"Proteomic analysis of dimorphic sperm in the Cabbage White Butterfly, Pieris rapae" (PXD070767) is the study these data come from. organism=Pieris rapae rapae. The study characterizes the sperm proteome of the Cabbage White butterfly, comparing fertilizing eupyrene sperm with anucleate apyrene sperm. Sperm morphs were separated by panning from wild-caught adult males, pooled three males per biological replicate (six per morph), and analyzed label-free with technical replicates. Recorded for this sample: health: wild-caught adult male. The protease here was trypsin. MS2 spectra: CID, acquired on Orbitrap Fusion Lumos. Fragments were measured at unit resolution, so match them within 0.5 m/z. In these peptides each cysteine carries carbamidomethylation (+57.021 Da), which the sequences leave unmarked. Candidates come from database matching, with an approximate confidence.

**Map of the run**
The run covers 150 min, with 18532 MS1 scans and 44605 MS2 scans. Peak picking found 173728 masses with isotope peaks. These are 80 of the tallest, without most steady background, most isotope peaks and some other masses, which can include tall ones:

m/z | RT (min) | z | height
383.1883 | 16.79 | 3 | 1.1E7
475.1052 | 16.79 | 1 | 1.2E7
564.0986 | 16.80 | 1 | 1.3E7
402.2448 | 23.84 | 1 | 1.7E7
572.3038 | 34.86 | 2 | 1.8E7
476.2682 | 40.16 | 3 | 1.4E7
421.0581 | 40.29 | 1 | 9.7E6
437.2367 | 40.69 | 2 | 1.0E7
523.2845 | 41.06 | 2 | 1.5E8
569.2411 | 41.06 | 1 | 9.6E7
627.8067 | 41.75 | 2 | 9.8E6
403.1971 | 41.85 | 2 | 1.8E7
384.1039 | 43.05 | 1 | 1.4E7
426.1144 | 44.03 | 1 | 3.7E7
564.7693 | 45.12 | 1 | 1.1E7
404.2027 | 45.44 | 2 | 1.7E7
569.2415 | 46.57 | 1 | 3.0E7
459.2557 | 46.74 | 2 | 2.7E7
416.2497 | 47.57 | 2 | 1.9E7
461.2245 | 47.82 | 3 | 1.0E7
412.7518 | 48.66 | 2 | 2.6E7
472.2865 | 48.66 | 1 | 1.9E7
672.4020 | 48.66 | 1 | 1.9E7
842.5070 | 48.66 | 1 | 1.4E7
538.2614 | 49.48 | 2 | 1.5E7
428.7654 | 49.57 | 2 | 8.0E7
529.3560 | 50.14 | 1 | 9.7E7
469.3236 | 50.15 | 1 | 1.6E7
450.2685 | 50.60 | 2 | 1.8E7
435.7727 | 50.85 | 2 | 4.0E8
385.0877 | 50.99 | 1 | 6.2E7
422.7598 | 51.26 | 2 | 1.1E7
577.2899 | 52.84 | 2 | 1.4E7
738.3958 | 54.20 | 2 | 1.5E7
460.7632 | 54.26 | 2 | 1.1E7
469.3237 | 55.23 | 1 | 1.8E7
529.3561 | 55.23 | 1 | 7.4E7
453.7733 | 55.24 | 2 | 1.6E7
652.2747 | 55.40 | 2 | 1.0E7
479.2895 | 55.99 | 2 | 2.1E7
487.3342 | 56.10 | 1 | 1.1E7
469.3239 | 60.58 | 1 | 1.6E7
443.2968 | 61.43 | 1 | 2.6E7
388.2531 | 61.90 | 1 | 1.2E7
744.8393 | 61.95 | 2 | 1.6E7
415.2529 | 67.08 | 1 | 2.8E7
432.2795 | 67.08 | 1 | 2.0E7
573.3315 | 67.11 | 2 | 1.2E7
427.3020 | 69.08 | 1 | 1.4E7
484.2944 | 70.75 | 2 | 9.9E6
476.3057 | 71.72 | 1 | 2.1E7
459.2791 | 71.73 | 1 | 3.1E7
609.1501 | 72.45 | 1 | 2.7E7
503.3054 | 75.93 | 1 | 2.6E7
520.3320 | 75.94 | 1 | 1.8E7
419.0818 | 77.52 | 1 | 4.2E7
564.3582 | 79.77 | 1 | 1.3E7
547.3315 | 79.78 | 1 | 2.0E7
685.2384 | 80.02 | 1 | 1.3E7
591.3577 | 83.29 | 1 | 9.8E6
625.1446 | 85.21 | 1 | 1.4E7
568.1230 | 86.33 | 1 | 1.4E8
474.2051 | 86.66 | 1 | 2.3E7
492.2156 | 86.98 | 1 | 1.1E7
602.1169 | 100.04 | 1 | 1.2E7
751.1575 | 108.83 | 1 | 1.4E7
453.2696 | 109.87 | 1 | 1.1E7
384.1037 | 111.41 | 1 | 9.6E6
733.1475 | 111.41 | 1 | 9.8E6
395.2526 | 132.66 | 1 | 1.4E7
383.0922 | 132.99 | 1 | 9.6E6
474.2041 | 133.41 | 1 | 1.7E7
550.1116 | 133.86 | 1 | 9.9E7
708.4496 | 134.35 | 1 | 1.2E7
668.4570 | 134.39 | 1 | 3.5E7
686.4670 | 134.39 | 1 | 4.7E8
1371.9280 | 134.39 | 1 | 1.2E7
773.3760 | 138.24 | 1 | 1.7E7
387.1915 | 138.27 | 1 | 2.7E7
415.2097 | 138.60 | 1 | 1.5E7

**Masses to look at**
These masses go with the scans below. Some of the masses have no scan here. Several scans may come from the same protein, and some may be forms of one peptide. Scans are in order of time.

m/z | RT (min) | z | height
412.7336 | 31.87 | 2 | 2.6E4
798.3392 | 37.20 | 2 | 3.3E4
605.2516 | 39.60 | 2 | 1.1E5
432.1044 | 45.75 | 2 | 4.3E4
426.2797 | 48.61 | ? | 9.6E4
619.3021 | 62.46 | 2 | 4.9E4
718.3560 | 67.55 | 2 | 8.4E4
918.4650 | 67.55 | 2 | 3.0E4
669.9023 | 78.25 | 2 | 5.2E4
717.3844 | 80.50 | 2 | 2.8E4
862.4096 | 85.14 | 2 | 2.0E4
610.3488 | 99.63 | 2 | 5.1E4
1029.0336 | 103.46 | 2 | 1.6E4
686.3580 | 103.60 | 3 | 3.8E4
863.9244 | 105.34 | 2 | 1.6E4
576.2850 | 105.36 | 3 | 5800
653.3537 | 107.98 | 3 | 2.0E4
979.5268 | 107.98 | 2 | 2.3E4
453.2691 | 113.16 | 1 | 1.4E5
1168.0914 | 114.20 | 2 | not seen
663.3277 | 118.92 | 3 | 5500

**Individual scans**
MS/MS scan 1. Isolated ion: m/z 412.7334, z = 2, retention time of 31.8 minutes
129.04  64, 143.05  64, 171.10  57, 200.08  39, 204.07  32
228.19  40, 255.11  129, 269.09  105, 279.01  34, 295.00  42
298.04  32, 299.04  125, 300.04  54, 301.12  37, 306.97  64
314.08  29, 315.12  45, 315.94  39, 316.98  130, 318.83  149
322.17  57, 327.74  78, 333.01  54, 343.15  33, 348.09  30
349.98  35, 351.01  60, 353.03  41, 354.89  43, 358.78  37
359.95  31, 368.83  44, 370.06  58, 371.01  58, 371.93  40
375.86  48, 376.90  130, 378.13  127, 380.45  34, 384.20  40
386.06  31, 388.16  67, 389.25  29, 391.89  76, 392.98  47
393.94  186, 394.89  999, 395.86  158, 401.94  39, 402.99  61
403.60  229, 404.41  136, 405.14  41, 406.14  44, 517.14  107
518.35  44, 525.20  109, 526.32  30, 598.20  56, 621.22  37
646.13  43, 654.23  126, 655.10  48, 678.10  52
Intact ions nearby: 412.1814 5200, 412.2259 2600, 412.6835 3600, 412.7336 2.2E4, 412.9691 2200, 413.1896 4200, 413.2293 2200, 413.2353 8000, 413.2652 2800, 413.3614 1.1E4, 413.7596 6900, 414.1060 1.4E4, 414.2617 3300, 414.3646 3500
Assignments:
129.04: y1-H2O+
143.05: a2+
171.10: b2+
204.07: y2+
299.04: y3-H2O+
316.98: y3+
388.16: y4+
403.60: prec-H2O++
525.20: y5+
526.32: y5+ 13C
621.22: b6+
654.23: y6+
655.10: y6+ 13C
Plausible peptides:
- GLEHALGK (confidence 90%)

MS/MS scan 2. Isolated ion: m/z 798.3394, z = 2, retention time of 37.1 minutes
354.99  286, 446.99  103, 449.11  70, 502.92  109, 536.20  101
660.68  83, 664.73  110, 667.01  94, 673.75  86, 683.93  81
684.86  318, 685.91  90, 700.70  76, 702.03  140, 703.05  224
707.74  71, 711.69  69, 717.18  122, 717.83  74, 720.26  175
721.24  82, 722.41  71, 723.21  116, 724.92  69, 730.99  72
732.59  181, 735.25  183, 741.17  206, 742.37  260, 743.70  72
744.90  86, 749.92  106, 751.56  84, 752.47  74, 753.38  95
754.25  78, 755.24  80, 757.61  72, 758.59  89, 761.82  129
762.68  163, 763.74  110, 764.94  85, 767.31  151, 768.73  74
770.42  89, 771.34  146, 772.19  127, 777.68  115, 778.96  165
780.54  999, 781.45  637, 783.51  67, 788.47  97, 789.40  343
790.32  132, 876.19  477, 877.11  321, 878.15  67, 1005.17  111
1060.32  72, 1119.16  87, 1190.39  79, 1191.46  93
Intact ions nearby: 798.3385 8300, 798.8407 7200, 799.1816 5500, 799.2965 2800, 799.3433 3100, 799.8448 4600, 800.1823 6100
Assignments:
536.20: y4+
702.03: b6-H2O+
703.05: b6-NH3+
720.26: b6+
721.24: b6+ 13C
778.96: y6+
789.40: prec-H2O++
876.19: y7+
877.11: y7+ 13C
1005.17: y8+
1060.32: b9+
1119.16: y9+
1190.39: y10+
Plausible peptides:
- LYEANEPNESCNR (confidence 99%)

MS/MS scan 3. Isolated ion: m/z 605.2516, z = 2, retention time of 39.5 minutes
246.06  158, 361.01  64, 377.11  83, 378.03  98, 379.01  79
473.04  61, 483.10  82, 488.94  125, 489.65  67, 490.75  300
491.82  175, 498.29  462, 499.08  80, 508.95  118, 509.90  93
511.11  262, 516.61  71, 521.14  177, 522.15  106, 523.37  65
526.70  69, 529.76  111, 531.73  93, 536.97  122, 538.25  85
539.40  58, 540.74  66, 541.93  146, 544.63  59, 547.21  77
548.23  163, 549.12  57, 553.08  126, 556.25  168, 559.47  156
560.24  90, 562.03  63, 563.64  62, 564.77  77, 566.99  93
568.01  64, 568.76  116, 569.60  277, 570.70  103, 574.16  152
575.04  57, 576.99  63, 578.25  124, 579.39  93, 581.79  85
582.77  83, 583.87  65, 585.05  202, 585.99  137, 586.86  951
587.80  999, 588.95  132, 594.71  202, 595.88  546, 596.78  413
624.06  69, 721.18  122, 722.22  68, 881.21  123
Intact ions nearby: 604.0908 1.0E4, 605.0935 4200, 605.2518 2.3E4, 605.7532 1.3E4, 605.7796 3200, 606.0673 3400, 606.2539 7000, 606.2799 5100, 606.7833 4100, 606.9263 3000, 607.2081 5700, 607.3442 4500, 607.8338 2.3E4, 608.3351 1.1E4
Assignments:
246.06: y2+
361.01: y3+
498.29: y8++
521.14: y4+
574.16: a5+
585.05: b5-NH3+
595.88: prec-H2O++
721.18: y6+
722.22: y6+ 13C
881.21: y7+
Plausible peptides:
- DVNCISCDAR (confidence 99%)

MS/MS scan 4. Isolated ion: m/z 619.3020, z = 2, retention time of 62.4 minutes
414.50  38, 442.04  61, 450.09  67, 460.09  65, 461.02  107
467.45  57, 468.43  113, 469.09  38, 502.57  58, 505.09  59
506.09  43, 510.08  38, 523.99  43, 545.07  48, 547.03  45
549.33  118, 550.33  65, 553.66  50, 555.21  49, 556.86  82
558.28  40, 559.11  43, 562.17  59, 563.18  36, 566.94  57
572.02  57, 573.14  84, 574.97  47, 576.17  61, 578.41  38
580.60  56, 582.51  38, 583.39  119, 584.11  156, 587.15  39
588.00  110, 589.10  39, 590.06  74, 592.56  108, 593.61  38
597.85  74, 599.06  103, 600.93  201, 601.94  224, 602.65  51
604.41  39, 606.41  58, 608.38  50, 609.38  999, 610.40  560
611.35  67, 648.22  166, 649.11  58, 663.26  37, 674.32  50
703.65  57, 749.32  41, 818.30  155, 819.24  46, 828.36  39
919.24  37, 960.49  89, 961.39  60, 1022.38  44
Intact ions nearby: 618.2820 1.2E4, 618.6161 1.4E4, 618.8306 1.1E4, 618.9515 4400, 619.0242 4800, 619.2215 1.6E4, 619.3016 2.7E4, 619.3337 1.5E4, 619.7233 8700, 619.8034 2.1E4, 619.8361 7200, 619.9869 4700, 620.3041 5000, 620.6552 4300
Assignments:
450.09: y3+
460.09: b5-NH3+
549.33: y4+
573.14: b6-NH3+
648.22: y5+
649.11: y5+ 13C
818.30: y7+
819.24: y7+ 13C
1022.38: y9+
Plausible peptides:
- TNGFGIVVCDR (confidence 60%)

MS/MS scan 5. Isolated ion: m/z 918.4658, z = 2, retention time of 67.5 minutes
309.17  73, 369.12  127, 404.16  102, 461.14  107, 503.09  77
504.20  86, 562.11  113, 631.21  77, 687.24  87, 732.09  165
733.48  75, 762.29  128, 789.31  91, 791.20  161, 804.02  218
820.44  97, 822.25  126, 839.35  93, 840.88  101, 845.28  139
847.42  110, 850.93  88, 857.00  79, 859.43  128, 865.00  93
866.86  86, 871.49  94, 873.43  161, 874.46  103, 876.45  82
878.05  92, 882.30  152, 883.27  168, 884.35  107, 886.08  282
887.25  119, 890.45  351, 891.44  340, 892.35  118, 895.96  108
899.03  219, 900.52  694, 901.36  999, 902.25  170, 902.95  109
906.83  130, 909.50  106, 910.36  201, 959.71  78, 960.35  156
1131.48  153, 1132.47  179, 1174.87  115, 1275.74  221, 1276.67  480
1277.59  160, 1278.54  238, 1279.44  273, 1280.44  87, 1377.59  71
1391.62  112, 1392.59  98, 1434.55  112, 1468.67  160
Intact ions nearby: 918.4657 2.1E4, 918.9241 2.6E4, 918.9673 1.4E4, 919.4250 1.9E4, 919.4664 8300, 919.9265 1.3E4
Assignments:
503.09: y4+
631.21: y5+
687.24: b6-H2O+
762.29: b7+
804.02: y14++
845.28: y7+
909.50: prec-H2O++
960.35: y8+
1131.48: y10+
1278.54: y11+
1391.62: y12+
1392.59: y12+ 13C
1434.55: b13+
Plausible peptides:
- TQSQIFGNDLTQTNLR (confidence 50%)
- TQSQLFGNDLTQTNLR (confidence 50%)

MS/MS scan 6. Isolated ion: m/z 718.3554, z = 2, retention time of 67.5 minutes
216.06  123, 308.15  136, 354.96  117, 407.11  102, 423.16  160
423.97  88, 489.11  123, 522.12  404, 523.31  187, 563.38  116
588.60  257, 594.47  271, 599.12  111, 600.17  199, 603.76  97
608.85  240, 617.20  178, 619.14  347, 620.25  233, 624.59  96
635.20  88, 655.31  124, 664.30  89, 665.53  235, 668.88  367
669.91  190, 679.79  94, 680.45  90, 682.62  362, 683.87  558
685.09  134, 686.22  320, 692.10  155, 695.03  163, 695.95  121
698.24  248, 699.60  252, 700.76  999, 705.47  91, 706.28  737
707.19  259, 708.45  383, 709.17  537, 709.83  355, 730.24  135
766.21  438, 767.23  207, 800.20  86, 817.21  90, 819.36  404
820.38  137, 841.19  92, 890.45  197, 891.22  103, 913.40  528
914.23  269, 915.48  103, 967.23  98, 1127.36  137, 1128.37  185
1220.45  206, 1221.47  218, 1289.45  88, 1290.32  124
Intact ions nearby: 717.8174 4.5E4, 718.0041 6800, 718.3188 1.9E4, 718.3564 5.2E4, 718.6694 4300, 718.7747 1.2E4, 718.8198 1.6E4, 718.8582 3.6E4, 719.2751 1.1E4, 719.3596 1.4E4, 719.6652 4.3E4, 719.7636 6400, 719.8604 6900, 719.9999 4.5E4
Assignments:
216.06: b2+
407.11: y3+
522.12: y4+
523.31: y4+ 13C
599.12: b6-H2O+
600.17: b6-NH3+
617.20: b6+
619.14: y5+
706.28: y6+
707.19: y6+ 13C
709.17: prec-H2O++
730.24: b7+
800.20: b8-NH3+
817.21: b8+
819.36: y7+
820.38: y7+ 13C
890.45: y8+
1220.45: y11+
1289.45: b12+
Plausible peptides:
- SQESNALSPDLFK (confidence 99%)

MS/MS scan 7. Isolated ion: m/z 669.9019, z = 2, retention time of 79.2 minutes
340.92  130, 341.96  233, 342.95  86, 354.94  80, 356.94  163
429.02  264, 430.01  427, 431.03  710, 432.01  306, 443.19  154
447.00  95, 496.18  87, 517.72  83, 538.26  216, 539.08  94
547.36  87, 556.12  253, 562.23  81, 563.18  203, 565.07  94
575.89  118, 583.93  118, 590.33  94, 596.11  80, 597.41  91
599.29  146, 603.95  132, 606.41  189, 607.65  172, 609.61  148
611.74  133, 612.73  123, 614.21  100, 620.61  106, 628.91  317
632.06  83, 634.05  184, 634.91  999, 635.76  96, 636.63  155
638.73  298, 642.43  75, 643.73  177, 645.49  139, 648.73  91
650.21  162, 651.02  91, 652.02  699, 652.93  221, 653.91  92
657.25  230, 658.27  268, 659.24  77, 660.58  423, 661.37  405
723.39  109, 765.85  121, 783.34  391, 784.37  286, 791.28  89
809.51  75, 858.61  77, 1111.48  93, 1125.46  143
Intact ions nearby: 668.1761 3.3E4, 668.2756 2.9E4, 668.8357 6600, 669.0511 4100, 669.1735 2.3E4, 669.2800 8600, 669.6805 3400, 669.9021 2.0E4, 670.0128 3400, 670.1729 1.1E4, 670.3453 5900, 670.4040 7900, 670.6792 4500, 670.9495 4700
Assignments:
341.96: b3+
443.19: b4+
538.26: b5-H2O+
556.12: b5+
599.29: y5+
660.58: prec-H2O++
783.34: y7+
809.51: a8+
1111.48: y10+
Plausible peptides:
- NINTIIAPELIK (confidence 95%)

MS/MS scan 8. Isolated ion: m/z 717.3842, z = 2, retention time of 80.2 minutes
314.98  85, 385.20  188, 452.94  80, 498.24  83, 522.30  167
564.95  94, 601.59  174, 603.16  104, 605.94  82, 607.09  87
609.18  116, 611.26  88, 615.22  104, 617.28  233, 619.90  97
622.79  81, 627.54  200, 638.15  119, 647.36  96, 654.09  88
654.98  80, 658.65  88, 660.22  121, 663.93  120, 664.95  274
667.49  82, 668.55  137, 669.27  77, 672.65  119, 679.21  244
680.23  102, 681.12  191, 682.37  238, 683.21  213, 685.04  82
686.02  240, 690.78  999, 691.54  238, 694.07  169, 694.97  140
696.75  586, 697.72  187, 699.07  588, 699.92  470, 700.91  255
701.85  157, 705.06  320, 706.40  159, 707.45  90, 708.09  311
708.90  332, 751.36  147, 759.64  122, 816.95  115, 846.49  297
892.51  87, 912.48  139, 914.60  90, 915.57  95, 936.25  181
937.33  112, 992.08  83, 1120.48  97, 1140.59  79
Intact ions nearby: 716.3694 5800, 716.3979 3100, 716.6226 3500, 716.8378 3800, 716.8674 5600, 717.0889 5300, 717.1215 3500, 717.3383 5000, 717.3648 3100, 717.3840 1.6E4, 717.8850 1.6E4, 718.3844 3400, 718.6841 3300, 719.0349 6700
Assignments:
385.20: b4+
498.24: b5+
522.30: y4+
609.18: y5+
617.28: y12++
708.09: prec-H2O++
751.36: y7+
912.48: b10+
936.25: y9+
937.33: y9+ 13C
1120.48: y11+
1140.59: b12+
Plausible peptides:
- AEIAINAAASDLFK (confidence 99%)

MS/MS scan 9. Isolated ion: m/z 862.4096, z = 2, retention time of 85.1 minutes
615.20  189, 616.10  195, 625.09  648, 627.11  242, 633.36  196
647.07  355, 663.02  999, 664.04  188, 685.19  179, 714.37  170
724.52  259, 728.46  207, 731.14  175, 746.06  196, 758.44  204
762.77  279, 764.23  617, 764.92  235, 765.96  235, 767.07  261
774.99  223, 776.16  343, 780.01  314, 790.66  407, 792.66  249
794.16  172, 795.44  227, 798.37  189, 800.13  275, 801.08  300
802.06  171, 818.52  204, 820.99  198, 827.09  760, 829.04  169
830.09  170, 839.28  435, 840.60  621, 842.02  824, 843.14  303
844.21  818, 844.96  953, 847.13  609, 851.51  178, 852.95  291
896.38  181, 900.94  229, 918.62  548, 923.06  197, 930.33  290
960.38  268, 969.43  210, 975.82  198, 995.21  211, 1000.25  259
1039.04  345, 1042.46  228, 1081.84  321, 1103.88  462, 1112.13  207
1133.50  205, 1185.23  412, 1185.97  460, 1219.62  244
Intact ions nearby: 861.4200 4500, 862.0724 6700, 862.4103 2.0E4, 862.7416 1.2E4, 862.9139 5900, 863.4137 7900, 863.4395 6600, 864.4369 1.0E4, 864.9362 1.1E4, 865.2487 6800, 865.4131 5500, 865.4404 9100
Assignments:
615.20: b5-H2O+
616.10: b5-NH3+
663.02: y6+
664.04: y6+ 13C
746.06: b6-H2O+
764.23: b6+
776.16: y7+
847.13: y8+
930.33: b8-H2O+
960.38: y9+
Plausible peptides:
- EIDQFMIALDGTENK (confidence 90%)

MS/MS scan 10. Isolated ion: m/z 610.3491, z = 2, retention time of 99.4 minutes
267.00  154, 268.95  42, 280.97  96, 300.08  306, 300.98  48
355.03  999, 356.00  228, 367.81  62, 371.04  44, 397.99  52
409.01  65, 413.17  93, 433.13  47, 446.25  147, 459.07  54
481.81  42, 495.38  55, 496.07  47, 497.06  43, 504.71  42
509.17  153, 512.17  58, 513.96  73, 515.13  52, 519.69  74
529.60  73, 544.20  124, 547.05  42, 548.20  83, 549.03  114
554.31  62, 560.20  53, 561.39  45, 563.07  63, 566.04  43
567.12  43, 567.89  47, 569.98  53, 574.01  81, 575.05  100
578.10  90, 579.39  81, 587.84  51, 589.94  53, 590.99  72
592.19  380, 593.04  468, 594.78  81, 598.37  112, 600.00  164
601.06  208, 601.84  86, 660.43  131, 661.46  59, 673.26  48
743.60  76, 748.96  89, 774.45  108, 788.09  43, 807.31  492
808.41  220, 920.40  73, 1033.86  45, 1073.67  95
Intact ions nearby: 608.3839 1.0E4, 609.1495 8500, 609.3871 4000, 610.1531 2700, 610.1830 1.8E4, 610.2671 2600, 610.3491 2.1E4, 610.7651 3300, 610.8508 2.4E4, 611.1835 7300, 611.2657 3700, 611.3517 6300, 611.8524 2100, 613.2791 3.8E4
Assignments:
300.08: b3+
413.17: b4+
446.25: y4+
560.20: b5+
660.43: y6+
661.46: y6+ 13C
673.26: b6+
774.45: b7+
807.31: y7+
808.41: y7+ 13C
920.40: y8+
1073.67: b10+
Plausible peptides:
- DALLFLTDAIK (confidence 99%)

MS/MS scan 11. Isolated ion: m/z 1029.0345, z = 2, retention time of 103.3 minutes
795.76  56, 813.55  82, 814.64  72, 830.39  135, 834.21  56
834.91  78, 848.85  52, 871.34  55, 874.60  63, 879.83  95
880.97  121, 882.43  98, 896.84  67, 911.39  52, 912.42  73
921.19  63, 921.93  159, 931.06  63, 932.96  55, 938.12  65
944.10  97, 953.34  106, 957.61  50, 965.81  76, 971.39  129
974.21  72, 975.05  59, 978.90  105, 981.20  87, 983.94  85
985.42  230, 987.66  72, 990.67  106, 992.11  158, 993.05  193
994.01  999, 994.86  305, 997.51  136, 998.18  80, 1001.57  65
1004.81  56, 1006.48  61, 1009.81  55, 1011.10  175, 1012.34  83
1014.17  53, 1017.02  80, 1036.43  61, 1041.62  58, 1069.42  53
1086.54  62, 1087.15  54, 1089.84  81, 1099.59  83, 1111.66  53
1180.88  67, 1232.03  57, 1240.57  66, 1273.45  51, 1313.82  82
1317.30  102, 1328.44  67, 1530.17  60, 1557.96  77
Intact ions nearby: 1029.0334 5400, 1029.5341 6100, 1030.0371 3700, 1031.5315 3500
Assignments:
830.39: y7+
921.93: y15++
953.34: b8-H2O+
971.39: b8+
1069.42: y9-NH3+
1086.54: y9+
1099.59: b9+
Plausible peptides:
- LTLQESLWQQALDDIQR (confidence 90%)

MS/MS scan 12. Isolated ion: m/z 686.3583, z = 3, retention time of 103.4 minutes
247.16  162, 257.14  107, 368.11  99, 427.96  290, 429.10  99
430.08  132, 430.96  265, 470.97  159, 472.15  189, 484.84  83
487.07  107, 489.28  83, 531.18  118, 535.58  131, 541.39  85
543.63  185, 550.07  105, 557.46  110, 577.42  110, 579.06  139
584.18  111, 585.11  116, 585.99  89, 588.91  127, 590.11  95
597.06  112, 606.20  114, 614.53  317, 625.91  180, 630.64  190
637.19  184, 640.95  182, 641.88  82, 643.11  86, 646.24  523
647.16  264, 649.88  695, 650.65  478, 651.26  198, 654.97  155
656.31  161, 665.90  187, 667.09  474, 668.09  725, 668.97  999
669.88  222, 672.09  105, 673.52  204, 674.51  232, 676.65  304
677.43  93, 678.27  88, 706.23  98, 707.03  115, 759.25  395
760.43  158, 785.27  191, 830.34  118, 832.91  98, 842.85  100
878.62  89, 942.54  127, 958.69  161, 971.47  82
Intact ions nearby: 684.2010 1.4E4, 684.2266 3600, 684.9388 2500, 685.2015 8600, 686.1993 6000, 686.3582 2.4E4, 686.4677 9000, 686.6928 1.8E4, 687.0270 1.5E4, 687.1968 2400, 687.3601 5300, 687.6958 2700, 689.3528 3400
Assignments:
531.18: y4+
543.63: y9++
585.11: b5+
614.53: b10++
646.24: y5+
647.16: y5+ 13C
649.88: b11++
706.23: b12++
759.25: y6+
760.43: y6+ 13C
785.27: b7+
830.34: y7+
971.47: b8+
Plausible peptides:
- LTLQESLWQQALDDIQR (confidence 99%)

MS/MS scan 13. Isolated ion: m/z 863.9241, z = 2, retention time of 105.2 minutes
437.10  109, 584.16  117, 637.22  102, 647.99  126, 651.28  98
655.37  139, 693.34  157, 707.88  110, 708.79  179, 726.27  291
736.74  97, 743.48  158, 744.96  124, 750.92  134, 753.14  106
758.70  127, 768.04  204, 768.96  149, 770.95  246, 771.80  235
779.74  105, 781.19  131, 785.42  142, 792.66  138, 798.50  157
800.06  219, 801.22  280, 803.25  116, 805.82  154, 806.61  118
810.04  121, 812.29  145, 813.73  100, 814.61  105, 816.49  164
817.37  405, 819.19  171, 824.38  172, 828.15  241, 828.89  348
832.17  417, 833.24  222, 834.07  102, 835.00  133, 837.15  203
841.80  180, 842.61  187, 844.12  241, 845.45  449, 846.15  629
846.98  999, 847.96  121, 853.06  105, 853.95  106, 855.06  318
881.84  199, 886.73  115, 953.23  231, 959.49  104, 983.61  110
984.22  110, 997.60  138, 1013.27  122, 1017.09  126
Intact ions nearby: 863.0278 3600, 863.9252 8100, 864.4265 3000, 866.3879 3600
Assignments:
437.10: y3+
584.16: y4+
655.37: y5+
726.27: y6+
817.37: b8+
855.06: prec-H2O++
997.60: y9+
Plausible peptides:
- DAPLSDMSALAAFYVR (confidence 90%)

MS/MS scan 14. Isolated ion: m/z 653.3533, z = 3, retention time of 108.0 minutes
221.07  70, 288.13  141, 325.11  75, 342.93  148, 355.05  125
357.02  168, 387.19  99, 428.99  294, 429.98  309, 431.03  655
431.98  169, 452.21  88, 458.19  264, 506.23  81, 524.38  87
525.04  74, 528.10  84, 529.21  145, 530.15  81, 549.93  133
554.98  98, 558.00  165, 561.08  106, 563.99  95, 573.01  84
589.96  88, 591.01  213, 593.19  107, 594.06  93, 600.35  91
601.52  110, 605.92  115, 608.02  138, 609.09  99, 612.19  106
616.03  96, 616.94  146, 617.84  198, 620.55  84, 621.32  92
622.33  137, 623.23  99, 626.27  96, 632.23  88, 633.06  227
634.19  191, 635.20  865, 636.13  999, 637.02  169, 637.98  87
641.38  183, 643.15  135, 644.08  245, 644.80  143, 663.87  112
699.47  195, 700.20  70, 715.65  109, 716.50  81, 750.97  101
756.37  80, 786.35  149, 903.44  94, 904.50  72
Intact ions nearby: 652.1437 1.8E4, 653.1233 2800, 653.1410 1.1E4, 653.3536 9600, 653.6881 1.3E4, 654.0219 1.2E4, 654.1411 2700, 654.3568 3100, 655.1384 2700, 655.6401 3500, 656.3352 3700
Assignments:
288.13: y2+
387.19: y3+
429.98: b4-H2O+
458.19: y4+
529.21: y5+
561.08: b5+
632.23: b6+
663.87: y13++
699.47: y14++
750.97: b15++
756.37: y7+
786.35: b16++
903.44: y8+
Plausible peptides:
- EACSLAPVGGIFNLAAVLR (confidence 90%)

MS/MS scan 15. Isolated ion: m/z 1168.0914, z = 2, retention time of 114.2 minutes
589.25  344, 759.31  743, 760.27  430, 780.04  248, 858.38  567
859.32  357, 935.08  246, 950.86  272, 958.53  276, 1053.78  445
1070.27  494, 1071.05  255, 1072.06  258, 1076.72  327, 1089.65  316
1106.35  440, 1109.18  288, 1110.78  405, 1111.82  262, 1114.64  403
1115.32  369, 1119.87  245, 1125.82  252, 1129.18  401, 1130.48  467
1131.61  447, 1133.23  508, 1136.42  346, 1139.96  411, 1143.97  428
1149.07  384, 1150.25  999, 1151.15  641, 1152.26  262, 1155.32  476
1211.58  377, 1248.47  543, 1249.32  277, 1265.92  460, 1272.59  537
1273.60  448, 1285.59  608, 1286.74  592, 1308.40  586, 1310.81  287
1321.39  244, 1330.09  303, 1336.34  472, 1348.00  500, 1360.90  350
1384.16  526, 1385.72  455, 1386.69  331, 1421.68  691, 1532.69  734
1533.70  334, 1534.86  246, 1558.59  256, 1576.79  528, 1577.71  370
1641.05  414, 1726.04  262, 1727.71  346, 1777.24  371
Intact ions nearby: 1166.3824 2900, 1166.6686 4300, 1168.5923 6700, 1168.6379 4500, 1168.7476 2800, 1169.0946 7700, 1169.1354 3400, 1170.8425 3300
Assignments:
589.25: y6+
759.31: y8+
760.27: y8+ 13C
858.38: y9+
859.32: y9+ 13C
1070.27: y11+
1150.25: b10+
1151.15: b10+ 13C
1272.59: y13+
1273.60: y13+ 13C
1385.72: y14+
1386.69: y14+ 13C
1532.69: y15+
1533.70: y15+ 13C
1558.59: b14-H2O+
1576.79: b14+
1577.71: b14+ 13C
Plausible peptides:
- WGDTDDLFLSDLVVGLSAGQVK (confidence 90%)

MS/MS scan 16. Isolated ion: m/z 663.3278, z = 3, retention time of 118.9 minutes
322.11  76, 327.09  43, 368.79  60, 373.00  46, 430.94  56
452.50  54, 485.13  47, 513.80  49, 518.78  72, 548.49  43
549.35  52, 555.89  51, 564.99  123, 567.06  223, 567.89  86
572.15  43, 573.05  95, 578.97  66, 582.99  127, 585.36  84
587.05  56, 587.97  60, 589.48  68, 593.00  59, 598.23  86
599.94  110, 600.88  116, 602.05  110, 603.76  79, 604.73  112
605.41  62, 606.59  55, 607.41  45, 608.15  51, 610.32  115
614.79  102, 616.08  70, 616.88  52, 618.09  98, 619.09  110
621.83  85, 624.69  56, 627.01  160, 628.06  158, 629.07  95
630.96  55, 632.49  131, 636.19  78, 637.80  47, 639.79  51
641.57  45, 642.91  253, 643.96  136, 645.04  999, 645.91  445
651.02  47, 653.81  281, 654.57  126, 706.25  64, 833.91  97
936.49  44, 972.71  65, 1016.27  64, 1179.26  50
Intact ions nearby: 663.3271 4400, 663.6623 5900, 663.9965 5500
Assignments:
322.11: y2+
578.97: y9++
614.79: y10++
833.91: b16++
972.71: y7+
Plausible peptides:
- SAATDEADALAYFVQLFR (confidence 80%)

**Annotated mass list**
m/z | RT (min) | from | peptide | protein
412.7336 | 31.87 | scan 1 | GLEHALGK | DUF4795 domain-containing protein (A0A821N5I8)
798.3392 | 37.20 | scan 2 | LYEANEPNESCNR | Malate dehydrogenase, mitochondrial (A0A9P0XHR5)
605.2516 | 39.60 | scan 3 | DVNCISCDAR | DUF4795 domain-containing protein (A0A821N5I8)
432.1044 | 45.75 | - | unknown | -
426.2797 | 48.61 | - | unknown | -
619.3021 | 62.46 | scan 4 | TNGFGIVVCDR (uncertain) | Enolase (A0A9P0XHC1), if the peptide is right
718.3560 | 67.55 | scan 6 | SQESNALSPDLFK | DUF4795 domain-containing protein (A0A821N5I8)
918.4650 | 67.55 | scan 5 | TQSQIFGNDLTQTNLR (I or L uncertain) | Enolase (A0A9P0XHC1)
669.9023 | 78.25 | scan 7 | NINTIIAPELIK | Enolase (A0A9P0XHC1)
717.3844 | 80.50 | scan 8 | AEIAINAAASDLFK | Enolase (A0A9P0XHC1)
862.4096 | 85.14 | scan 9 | EIDQFMIALDGTENK | Enolase (A0A9P0XHC1)
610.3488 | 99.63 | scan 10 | DALLFLTDAIK | Enolase (A0A9P0XHC1)
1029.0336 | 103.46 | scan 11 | LTLQESLWQQALDDIQR | DUF4795 domain-containing protein (A0A821N5I8)
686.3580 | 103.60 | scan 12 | LTLQESLWQQALDDIQR | DUF4795 domain-containing protein (A0A821N5I8)
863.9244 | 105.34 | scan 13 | DAPLSDMSALAAFYVR | Fatty acid synthase (A0A9P0TIK1)
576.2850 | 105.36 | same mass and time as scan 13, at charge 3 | DAPLSDMSALAAFYVR | Fatty acid synthase (A0A9P0TIK1)
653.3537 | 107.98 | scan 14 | EACSLAPVGGIFNLAAVLR | Fatty acid synthase (A0A9P0TIK1)
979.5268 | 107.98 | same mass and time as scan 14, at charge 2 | EACSLAPVGGIFNLAAVLR | Fatty acid synthase (A0A9P0TIK1)
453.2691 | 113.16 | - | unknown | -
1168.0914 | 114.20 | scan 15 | WGDTDDLFLSDLVVGLSAGQVK | Enolase (A0A9P0XHC1)
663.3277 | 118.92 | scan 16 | SAATDEADALAYFVQLFR (uncertain) | Fatty acid synthase (A0A9P0TIK1), if the peptide is right

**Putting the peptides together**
- Scans 1, 3, 6, 11 and 12: 4 peptides of DUF4795 domain-containing protein (PMACD_LOCUS2317, A0A821N5I8, Pieris macdunnoughi). These scans cover residues 379-391, 483-507 and 558-567 of its 745 residues.
- Scans 5, 7, 8, 9, 10 and 15: 6 peptides of Enolase (PIBRA_LOCUS14380, A0A9P0XHC1, Pieris brassicae). These scans cover residues 68-79, 89-103, 222-232, 240-253, 312-327 and 374-395 of its 474 residues. Scan 4 may belong here too.
- Scans 13 and 14: 2 peptides of Fatty acid synthase (PIBRA_LOCUS5746, A0A9P0TIK1, Pieris brassicae). These scans cover residues 1844-1862 and 2153-2168 of its 2370 residues. Scan 16 may belong here too.